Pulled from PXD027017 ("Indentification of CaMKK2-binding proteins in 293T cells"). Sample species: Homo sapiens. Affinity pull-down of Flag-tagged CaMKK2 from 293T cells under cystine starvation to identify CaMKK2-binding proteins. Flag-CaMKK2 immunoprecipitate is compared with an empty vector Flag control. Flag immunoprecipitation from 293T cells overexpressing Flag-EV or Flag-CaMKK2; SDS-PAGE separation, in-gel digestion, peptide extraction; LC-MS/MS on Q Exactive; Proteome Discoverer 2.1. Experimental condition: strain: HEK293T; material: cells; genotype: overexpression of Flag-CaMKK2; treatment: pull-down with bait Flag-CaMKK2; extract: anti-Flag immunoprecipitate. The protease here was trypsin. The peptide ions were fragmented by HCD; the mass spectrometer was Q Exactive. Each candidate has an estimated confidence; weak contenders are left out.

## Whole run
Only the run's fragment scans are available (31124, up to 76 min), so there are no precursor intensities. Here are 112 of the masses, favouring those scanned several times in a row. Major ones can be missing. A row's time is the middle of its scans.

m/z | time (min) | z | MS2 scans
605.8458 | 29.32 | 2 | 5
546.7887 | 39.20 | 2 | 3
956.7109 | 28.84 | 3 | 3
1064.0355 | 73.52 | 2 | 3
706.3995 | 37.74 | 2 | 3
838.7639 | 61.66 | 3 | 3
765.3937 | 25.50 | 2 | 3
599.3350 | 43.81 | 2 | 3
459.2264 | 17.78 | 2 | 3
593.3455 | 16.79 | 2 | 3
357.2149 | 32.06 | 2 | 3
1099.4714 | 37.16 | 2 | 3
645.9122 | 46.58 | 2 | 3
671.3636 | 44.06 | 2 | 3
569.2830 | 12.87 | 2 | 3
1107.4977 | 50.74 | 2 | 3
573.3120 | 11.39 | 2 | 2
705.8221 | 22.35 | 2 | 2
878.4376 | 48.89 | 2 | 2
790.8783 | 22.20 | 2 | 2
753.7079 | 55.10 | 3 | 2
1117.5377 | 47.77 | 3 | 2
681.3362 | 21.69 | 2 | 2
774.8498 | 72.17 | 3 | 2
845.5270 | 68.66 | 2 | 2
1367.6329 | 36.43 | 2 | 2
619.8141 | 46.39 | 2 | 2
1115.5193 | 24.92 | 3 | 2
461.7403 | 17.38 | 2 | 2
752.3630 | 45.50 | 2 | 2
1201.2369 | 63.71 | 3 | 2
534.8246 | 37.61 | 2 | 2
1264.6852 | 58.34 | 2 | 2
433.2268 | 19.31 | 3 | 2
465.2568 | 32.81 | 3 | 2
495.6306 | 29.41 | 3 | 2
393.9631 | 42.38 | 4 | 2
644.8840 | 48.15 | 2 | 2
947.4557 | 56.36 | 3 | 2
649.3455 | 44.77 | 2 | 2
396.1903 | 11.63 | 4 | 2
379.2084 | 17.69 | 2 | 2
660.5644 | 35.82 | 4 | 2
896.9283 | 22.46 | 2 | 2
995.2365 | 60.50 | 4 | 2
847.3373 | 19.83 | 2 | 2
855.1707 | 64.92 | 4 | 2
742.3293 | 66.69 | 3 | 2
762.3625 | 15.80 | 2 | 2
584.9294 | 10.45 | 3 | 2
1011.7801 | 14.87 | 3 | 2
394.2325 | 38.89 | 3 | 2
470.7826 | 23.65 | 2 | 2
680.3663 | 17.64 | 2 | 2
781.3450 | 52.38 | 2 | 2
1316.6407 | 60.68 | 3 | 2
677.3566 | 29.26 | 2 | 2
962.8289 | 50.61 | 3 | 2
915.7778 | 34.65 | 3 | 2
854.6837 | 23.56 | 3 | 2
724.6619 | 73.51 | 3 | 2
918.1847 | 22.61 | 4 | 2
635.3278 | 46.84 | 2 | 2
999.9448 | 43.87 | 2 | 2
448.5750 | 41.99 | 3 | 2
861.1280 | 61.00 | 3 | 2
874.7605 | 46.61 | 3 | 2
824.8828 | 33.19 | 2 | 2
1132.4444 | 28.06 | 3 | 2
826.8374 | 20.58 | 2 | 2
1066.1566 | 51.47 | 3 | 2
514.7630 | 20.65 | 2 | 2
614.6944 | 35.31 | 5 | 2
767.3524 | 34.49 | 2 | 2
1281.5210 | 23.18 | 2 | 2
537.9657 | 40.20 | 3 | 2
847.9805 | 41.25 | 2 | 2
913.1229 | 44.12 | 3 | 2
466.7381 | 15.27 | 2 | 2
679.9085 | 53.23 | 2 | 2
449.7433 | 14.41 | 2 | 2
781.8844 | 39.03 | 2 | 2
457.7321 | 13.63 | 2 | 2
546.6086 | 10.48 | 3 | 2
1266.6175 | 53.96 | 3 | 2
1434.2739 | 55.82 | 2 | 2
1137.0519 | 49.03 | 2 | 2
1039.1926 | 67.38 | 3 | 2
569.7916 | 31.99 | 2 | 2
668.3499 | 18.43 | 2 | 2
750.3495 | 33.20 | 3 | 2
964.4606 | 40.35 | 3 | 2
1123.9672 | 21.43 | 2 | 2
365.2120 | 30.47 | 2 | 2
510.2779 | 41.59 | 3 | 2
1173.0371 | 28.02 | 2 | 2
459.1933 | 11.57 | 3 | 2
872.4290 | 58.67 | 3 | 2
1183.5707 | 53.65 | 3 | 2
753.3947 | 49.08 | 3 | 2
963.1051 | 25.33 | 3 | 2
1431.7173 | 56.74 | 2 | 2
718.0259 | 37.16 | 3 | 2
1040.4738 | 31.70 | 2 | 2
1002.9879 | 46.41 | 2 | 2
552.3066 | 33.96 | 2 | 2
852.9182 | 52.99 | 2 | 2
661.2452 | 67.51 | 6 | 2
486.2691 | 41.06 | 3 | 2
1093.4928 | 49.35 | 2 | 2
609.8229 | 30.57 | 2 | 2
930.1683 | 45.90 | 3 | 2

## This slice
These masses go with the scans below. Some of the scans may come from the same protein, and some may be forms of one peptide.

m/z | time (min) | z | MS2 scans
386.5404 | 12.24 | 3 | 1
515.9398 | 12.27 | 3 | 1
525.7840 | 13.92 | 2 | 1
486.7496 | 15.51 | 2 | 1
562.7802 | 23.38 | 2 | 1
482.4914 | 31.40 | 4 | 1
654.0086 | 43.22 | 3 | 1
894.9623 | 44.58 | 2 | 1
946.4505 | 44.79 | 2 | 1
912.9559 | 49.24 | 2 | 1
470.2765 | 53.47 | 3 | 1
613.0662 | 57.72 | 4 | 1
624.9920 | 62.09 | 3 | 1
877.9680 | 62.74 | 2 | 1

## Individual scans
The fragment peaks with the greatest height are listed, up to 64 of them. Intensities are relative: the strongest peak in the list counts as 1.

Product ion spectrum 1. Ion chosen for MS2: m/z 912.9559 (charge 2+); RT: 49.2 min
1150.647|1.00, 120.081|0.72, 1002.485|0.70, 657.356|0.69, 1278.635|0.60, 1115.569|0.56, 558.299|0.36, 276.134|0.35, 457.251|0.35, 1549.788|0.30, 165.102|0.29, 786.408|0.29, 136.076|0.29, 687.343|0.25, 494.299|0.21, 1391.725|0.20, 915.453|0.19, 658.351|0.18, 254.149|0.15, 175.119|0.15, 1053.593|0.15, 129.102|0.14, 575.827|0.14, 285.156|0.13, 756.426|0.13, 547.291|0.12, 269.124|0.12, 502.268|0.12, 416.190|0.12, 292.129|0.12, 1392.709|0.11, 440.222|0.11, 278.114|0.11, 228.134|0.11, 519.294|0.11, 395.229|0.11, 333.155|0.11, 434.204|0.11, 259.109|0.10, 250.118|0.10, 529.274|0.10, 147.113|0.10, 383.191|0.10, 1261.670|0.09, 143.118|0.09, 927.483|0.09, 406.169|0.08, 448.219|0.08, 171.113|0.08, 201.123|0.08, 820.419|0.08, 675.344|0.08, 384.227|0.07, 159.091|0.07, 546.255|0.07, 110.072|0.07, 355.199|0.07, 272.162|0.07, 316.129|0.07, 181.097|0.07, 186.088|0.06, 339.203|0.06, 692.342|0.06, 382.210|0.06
Proposed peptide: FQGTLYLSEVETPNAR (0.99)
Peak identities: 120.081 is imm(F), 136.076 is imm(Y), 175.119 is y1, 186.088 is internal QG, 201.123 is internal LS, 254.149 is internal GTL-H2O, 259.109 is b2-NH3, 272.162 is internal GTL, 276.134 is b2, 316.129 is b3-NH3, 333.155 is b3, 416.190 is b4-H2O, 434.204 is b4, 440.222 is y4-NH3, 457.251 is y4, 519.294 is a5, 529.274 is b5-H2O, 547.291 is b5, 558.299 is y5, 687.343 is y6, 692.342 is b6-H2O, 786.408 is y7, 915.453 is y8, 1002.485 is y9, 1115.569 is y10, 1278.635 is y11, 1391.725 is y12, 1549.788 is y14

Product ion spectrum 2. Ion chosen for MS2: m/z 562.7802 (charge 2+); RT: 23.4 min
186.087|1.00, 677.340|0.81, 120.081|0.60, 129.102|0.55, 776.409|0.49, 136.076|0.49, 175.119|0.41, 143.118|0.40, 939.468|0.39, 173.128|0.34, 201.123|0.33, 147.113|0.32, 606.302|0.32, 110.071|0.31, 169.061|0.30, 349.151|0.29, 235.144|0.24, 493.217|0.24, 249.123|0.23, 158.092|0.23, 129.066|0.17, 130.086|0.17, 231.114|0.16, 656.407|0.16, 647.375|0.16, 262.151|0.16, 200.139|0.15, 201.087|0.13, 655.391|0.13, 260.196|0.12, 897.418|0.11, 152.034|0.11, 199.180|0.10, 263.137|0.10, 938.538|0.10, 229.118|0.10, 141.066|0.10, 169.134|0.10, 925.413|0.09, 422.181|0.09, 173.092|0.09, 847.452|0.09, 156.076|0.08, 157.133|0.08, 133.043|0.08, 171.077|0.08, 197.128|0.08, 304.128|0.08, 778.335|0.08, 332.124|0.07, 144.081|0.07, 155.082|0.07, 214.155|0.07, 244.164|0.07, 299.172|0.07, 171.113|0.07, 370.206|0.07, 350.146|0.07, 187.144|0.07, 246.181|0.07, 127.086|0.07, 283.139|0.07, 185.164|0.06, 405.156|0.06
Proposed peptide: GQYVALAC[Carbamidomethyl]SR (0.99)
Peak identities: 133.043 is imm(C(cam)), 136.076 is imm(Y), 143.118 is internal VA-CO, 158.092 is a2, 169.061 is b2-NH3, 171.113 is internal VA, 175.119 is y1, 186.087 is b2, 235.144 is internal YV-CO, 262.151 is y2, 263.137 is internal YV, 332.124 is b3-NH3, 349.151 is b3, 405.156 is y3-NH3, 422.181 is y3, 493.217 is y4, 606.302 is y5, 677.340 is y6, 776.409 is y7, 939.468 is y8

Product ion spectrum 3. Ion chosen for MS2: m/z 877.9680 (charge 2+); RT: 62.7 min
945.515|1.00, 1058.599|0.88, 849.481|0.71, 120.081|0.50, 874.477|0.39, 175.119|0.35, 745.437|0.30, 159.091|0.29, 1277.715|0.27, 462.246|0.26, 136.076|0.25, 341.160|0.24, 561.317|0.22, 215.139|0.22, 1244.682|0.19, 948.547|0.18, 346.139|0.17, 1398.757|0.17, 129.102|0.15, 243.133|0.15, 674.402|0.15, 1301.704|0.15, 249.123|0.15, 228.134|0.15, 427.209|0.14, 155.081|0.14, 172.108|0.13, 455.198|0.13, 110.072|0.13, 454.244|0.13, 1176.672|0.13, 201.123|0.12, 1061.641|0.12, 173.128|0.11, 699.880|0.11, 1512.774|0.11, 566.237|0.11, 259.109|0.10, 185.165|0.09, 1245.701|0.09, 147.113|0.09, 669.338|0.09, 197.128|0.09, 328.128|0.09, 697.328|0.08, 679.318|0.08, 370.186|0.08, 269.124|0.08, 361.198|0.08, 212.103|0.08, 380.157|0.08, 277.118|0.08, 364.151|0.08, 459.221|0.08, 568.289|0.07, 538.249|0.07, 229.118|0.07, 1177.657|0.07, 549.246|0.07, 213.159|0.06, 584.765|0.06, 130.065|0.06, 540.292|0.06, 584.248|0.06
Proposed peptide: LEGGPGWLAEAIVTWR (0.99)
Peak identities: 155.081 is internal GP, 159.091 is imm(W), 173.128 is internal VT-CO, 175.119 is y1, 185.165 is internal IV-CO, 201.123 is internal VT, 212.103 is internal GGP, 213.159 is internal IV, 215.139 is a2, 243.133 is b2, 269.124 is internal GGPG, 341.160 is internal PGW, 361.198 is y2, 454.244 is internal PGWL, 462.246 is y3, 561.317 is y4, 669.338 is a7, 674.402 is y5, 679.318 is b7-H2O, 697.328 is b7, 699.880 is y12++, 745.437 is y6, 874.477 is y7, 945.515 is y8, 1058.599 is y9, 1244.682 is y10, 1301.704 is y11, 1398.757 is y12

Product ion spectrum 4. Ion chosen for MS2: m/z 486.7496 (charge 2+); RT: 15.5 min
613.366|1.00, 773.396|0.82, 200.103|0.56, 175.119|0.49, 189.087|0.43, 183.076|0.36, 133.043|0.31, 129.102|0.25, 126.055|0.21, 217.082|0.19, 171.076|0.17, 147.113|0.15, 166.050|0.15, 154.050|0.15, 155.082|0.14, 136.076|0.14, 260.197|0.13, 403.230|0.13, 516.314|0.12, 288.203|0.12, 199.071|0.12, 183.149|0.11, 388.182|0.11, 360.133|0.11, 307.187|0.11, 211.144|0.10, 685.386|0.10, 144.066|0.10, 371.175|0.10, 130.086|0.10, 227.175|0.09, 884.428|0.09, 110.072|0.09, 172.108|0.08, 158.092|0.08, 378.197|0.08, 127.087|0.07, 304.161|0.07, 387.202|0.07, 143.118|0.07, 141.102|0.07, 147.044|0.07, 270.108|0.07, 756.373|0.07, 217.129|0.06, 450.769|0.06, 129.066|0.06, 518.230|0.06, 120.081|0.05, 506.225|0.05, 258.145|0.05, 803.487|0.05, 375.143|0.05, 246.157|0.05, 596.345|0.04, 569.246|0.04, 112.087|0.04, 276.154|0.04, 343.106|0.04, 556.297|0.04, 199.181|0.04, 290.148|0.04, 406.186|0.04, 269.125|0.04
Proposed peptide: AQC[Carbamidomethyl]PIVER (0.99)
Peak identities: 112.087 is imm(R-NH3), 133.043 is imm(C(cam)), 158.092 is y1-NH3, 172.108 is a2, 175.119 is y1, 183.076 is b2-NH3, 183.149 is internal PI-CO, 200.103 is b2, 211.144 is internal PI, 304.161 is y2, 307.187 is y5++, 343.106 is b3-NH3, 360.133 is b3, 371.175 is internal C[Carbamidomethyl]PI, 378.197 is y6-H2O++, 387.202 is y6++, 403.230 is y3, 516.314 is y4, 596.345 is y5-NH3, 613.366 is y5, 756.373 is y6-NH3, 773.396 is y6, 884.428 is y7-NH3

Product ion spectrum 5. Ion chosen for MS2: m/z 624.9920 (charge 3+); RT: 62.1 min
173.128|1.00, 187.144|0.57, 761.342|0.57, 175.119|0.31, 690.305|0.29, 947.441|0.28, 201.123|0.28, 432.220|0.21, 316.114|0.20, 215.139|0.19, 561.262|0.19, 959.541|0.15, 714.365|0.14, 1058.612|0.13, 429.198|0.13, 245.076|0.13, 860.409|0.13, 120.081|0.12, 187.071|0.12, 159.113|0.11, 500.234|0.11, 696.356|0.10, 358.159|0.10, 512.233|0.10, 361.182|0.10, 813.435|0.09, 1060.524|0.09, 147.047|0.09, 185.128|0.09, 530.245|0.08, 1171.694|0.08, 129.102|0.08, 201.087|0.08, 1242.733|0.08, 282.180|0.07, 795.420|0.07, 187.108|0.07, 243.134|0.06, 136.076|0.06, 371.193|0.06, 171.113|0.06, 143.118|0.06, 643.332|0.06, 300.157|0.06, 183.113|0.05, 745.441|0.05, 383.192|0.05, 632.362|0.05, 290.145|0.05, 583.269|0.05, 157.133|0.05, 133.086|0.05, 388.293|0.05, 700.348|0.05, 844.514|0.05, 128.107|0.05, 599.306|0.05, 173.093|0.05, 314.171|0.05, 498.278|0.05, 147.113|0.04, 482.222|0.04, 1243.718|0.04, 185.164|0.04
Proposed peptide: TIEDAIAVLSVAEEAADR (0.99)
Peak identities: 143.118 is internal AV-CO, 157.133 is internal AI-CO, 159.113 is internal SV-CO, 171.113 is internal AV, 173.093 is internal AE-CO, 173.128 is internal LS-CO, 175.119 is y1, 183.113 is internal LS-H2O, 185.128 is internal AI, 187.071 is internal DA, 187.108 is internal SV, 187.144 is a2, 201.087 is internal AE, 201.123 is internal LS, 215.139 is b2, 243.134 is internal IE, 245.076 is internal ED, 290.145 is y2, 300.157 is internal DAI, 316.114 is internal EDA, 358.159 is internal IED, 361.182 is y3, 371.193 is internal DAIA, 429.198 is internal IEDA, 432.220 is y4, 512.233 is b5-H2O, 530.245 is b5, 561.262 is y5, 643.332 is b6, 690.305 is y6, 696.356 is b7-H2O, 714.365 is b7, 761.342 is y7, 795.420 is b8-H2O, 813.435 is b8, 860.409 is y8, 947.441 is y9, 1060.524 is y10

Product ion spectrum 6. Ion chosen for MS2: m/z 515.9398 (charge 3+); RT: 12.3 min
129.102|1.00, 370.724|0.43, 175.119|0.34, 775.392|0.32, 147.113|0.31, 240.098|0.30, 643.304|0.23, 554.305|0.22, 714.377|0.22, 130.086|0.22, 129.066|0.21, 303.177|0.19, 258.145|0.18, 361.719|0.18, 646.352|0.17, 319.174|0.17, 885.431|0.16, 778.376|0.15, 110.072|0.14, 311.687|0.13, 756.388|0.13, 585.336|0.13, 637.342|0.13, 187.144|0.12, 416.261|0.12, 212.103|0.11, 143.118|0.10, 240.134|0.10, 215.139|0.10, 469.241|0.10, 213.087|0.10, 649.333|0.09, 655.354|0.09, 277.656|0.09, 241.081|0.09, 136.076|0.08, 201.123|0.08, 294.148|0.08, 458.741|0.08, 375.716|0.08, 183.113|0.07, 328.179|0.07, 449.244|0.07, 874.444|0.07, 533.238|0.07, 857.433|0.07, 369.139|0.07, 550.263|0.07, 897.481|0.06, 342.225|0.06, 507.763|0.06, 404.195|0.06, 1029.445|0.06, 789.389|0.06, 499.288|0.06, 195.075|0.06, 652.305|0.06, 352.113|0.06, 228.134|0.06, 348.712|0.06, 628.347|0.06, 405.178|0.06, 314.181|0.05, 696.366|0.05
Proposed peptide: [Carbamidomethyl]-RKPDTIEVQQM[Oxidation]K (0.55); RK[Carbamidomethyl]PDTIEVQQM[Oxidation]K (0.15)
The site of the modification is ambiguous.
Peak identities for the first candidate: 129.102 is y1-H2O, 130.086 is y1-NH3, 147.113 is y1, 277.656 is b4++, 294.148 is y2, 319.174 is b5-H2O++, 328.179 is b5++, 342.225 is b2, 375.716 is b6-H2O++, 404.195 is y3-H2O, 405.178 is y3-NH3, 449.244 is b7++, 533.238 is y4-NH3, 550.263 is y4, 554.305 is b4, 585.336 is y5-CH4SO, 637.342 is b5-H2O, 649.333 is y5, 655.354 is b5, 714.377 is y6-CH4SO, 778.376 is y6, 897.481 is b7

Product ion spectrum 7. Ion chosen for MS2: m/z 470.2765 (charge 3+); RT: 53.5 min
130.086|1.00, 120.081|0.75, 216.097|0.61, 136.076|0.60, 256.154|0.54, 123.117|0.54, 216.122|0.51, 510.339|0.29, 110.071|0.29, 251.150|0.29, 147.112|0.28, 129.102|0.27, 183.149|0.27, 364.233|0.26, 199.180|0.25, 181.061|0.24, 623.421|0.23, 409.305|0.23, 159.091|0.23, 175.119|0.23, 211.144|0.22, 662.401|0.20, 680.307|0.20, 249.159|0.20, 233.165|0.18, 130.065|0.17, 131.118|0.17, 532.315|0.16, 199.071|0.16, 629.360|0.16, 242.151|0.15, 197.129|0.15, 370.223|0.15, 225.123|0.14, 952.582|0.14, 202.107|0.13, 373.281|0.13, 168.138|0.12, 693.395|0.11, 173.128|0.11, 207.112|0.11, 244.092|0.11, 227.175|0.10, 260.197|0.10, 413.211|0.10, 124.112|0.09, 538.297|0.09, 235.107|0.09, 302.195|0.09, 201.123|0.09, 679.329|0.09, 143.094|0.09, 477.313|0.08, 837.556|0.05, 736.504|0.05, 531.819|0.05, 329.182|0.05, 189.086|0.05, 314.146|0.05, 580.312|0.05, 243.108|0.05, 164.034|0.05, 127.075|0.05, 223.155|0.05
Proposed peptide: SQLQDTLIHLIK (0.99)
Peak identities: 110.071 is imm(H), 129.102 is y1-H2O, 130.086 is y1-NH3, 147.112 is y1, 199.071 is b2-NH3, 216.097 is b2, 260.197 is y2, 329.182 is b3, 364.233 is internal LIH, 373.281 is y3, 510.339 is y4, 531.819 is y9-H2O++, 532.315 is y9-NH3++, 623.421 is y5, 736.504 is y6, 837.556 is y7, 952.582 is y8

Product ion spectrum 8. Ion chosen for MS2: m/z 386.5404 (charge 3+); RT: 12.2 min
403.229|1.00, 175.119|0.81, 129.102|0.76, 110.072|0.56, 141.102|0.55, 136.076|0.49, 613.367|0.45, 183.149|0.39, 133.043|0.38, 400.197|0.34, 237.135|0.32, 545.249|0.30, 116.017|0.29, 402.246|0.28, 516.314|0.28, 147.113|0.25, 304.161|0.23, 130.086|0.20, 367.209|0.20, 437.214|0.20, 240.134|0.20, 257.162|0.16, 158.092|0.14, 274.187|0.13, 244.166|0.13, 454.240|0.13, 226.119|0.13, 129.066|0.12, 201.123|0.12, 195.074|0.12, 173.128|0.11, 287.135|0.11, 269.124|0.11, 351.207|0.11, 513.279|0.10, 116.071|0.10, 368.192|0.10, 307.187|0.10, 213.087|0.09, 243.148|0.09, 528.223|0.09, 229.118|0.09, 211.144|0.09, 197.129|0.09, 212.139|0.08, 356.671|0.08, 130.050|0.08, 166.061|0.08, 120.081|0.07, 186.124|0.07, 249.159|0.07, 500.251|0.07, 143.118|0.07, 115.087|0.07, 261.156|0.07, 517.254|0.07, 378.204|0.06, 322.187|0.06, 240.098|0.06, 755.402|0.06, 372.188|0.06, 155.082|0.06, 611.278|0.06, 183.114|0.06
Relative to scan 4, the neutral mass is about 185.11 Da heavier. Recurring here: scan 4's y1, y2, y3, y4, y5 and y5++. Moved by the same mass: scan 4's b3 to 545.249 (b4 here).
Proposed peptide: [Carbamidomethyl]-KAQC[Carbamidomethyl]PIVER (0.70); K[Carbamidomethyl]AQC[Carbamidomethyl]PIVER (0.15)
The site of the modification is ambiguous.
Peak identities for the first candidate: 120.081 is b2-H2O++, 133.043 is imm(C(cam)), 158.092 is y1-NH3, 175.119 is y1, 186.124 is b1, 240.134 is b2-NH3, 257.162 is b2, 287.135 is y2-NH3, 304.161 is y2, 307.187 is y5++, 367.209 is b3-H2O, 368.192 is b3-NH3, 403.229 is y3, 516.314 is y4, 517.254 is a4, 528.223 is b4-NH3, 545.249 is b4, 613.367 is y5

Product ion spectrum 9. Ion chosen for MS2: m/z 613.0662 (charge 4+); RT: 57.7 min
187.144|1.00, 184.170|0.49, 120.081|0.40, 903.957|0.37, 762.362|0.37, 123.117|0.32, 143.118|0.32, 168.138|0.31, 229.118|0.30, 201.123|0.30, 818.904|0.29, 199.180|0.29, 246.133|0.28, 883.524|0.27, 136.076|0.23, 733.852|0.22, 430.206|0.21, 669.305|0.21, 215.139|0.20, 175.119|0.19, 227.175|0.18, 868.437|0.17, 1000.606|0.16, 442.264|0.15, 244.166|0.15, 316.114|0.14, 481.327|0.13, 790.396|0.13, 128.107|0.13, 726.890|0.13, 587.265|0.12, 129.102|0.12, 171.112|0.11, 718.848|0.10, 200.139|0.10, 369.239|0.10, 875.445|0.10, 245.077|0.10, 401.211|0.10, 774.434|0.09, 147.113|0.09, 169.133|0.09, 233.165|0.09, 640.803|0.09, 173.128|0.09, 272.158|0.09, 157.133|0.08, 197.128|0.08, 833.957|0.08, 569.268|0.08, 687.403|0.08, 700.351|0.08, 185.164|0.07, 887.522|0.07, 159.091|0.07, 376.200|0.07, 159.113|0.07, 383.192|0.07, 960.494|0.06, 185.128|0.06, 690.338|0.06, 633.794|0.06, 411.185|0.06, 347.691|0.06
Proposed peptide: TIEDAIAVLSVAEEAADRH[Carbamidomethyl]PER (0.40); TIEDAIAVLSVAEEAAD[Carbamidomethyl]RHPER (0.15); TIEDAIAVLSVAEE[Carbamidomethyl]AADRHPER (0.15)
The site of the modification is ambiguous.
Peak identities for the first candidate: 175.119 is y1, 187.144 is a2, 197.128 is b2-H2O, 215.139 is b2, 316.114 is internal EDA, 376.200 is y5++, 401.211 is y3, 569.268 is y9++, 633.794 is y10++, 669.305 is y11++, 718.848 is y12++, 762.362 is y13++, 818.904 is y14++, 868.437 is y15++, 903.957 is y16++, 960.494 is y17++

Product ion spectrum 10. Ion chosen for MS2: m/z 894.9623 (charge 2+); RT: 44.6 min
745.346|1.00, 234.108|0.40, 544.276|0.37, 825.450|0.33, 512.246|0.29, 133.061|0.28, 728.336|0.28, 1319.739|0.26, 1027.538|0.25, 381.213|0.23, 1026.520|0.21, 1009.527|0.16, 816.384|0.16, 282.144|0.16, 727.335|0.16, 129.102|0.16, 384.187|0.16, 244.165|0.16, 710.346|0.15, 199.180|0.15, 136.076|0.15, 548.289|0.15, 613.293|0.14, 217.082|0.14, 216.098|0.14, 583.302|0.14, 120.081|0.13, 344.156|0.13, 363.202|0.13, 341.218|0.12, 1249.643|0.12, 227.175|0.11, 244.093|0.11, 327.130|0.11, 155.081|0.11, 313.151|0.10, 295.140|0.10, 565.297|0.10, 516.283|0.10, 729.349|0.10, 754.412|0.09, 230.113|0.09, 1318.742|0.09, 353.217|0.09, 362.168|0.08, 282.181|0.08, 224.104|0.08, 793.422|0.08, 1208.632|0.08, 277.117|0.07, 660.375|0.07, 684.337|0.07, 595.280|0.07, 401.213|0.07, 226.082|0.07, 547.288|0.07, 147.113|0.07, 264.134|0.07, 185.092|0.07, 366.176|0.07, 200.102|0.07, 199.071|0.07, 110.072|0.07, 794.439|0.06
Proposed peptide: none found

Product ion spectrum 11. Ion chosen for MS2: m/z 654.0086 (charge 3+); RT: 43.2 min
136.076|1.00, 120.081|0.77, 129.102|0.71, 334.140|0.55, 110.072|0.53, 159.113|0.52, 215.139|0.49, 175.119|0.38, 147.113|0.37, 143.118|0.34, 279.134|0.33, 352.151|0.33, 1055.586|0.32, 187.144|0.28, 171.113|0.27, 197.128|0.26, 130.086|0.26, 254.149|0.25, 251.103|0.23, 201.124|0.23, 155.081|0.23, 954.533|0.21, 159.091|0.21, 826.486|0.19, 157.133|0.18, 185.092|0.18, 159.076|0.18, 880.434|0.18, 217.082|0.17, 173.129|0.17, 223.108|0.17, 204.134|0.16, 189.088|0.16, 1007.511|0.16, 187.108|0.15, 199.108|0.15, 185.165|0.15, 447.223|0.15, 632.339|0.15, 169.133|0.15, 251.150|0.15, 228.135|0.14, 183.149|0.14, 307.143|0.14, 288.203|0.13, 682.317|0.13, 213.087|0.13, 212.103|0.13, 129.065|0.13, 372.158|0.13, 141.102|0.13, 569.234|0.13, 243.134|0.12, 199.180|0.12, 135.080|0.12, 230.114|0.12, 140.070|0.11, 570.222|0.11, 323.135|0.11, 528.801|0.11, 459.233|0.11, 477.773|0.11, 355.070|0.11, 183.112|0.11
Proposed peptide: no peptide assigned

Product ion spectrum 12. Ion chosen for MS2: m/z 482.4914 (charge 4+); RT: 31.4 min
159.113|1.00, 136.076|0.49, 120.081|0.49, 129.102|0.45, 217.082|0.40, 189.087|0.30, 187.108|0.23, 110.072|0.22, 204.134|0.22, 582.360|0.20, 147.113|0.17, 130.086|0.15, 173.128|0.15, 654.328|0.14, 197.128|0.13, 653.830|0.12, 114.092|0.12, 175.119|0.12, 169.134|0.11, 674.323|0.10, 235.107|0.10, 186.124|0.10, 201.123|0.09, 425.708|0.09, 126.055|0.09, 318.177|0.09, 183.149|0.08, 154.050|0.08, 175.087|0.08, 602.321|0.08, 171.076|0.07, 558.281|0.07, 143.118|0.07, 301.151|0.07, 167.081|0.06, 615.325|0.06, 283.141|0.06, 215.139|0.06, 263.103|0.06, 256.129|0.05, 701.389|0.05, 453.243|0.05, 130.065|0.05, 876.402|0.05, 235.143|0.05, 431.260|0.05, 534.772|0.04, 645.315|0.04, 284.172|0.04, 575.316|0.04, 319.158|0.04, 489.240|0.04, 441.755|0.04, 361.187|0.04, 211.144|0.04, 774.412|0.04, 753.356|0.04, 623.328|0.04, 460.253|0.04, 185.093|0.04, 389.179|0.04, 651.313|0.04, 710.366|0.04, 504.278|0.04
Proposed peptide: YSEIKPYGLDWAELSR (0.65); DSLRMAIMVQSPMFDGK at M+1 (0.10)
More than one peptide fits the precursor and some of the fragments.
Peak identities for the first candidate: 136.076 is imm(Y), 175.119 is y1, 504.278 is y4, 558.281 is y5-NH3, 575.316 is y5, 645.315 is y11-NH3++, 653.830 is y11++, 654.328 is y11++ isotope, 774.412 is y13++

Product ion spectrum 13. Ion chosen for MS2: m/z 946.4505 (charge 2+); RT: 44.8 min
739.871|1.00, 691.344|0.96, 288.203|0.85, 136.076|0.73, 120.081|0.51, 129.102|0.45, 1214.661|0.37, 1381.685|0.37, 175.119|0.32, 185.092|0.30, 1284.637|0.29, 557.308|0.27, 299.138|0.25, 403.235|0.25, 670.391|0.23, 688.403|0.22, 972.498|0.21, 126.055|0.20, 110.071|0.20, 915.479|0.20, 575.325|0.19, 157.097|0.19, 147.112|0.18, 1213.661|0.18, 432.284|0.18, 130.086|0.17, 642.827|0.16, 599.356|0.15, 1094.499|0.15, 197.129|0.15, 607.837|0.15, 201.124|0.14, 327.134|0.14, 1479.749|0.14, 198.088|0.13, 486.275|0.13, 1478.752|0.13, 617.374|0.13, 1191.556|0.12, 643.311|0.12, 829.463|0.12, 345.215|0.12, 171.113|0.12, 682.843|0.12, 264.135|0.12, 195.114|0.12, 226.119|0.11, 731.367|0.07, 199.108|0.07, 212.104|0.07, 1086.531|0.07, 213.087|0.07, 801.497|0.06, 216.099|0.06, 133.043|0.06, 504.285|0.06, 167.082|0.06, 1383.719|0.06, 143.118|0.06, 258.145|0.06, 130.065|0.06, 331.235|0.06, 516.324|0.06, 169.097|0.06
Proposed peptide: YYSPPPTNGPGPNFDLR (0.99)
Peak identities: 120.081 is imm(F), 136.076 is imm(Y), 157.097 is internal SP-CO, 167.082 is internal SP-H2O, 171.113 is internal PT-CO, 175.119 is y1, 185.092 is internal SP, 195.114 is internal PP, 198.088 is internal TN-H2O, 199.108 is internal PT, 212.104 is internal PN, 216.099 is internal TN, 288.203 is y2, 299.138 is a2, 327.134 is b2, 403.235 is y3, 642.827 is y12++, 682.843 is y13-NH3++, 691.344 is y13++, 731.367 is y14-NH3++, 739.871 is y14++, 915.479 is y8, 972.498 is y9, 1086.531 is y10, 1284.637 is y12, 1381.685 is y13, 1478.752 is y14, 1479.749 is y14 isotope

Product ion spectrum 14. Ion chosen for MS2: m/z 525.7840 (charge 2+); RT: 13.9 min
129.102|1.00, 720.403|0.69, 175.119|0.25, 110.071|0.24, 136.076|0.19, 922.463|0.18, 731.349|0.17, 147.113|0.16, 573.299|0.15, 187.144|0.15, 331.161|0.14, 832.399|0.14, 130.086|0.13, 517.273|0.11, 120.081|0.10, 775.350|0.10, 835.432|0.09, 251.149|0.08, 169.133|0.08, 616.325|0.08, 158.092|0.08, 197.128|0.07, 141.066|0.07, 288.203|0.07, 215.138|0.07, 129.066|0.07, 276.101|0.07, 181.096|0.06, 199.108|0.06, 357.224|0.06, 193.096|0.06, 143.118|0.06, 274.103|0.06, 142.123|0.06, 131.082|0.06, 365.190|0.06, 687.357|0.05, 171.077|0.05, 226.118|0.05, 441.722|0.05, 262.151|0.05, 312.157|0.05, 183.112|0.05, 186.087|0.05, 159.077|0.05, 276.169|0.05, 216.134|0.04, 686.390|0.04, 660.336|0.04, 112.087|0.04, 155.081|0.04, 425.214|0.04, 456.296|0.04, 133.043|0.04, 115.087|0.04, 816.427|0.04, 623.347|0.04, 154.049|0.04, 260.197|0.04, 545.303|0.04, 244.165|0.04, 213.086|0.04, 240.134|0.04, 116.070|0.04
Proposed peptide: KSDPVVSYR (0.99)
Peak identities: 112.087 is imm(R-NH3), 136.076 is imm(Y), 158.092 is y1-NH3, 175.119 is y1, 199.108 is b2-NH3, 216.134 is b2, 312.157 is internal DPV, 331.161 is b3, 425.214 is y3, 517.273 is p-NH3++, 623.347 is y5, 720.403 is y6, 835.432 is y7, 922.463 is y8

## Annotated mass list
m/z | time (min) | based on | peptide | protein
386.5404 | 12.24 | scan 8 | [Carbamidomethyl]-KAQC[Carbamidomethyl]PIVER (site uncertain) | RPS5
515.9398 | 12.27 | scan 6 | [Carbamidomethyl]-RKPDTIEVQQM[Oxidation]K (uncertain) | MSN (or a close relative), if the peptide is right
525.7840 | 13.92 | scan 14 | KSDPVVSYR | EEF2
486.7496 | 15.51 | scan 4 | AQC[Carbamidomethyl]PIVER | RPS5
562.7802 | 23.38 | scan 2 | GQYVALAC[Carbamidomethyl]SR | NOP9
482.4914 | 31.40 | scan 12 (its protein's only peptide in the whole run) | YSEIKPYGLDWAELSR (uncertain) | ASTN1, if the peptide is right (rests on one peptide)
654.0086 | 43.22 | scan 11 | not assigned | -
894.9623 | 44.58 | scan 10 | not assigned | -
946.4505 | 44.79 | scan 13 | YYSPPPTNGPGPNFDLR | DXO
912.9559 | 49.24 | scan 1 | FQGTLYLSEVETPNAR | DXO
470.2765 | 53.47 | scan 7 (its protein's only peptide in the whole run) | SQLQDTLIHLIK | DCP1A (rests on one peptide)
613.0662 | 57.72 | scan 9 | TIEDAIAVLSVAEEAADRH[Carbamidomethyl]PER (only a guess) | CCDC124, if the peptide is right
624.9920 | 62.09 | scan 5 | TIEDAIAVLSVAEEAADR | CCDC124
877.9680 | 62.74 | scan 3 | LEGGPGWLAEAIVTWR | DXO

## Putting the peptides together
- Scans 1, 3 and 13: 3 peptides of Decapping and exoribonuclease protein (DXO, O77932). These scans cover residues 69-85, 117-132 and 156-171 of its 396 residues.
- Scans 4 and 8: 2 peptides of Small ribosomal subunit protein uS7 (RPS5, P46782). These scans cover residues 63-71 of its 204 residues.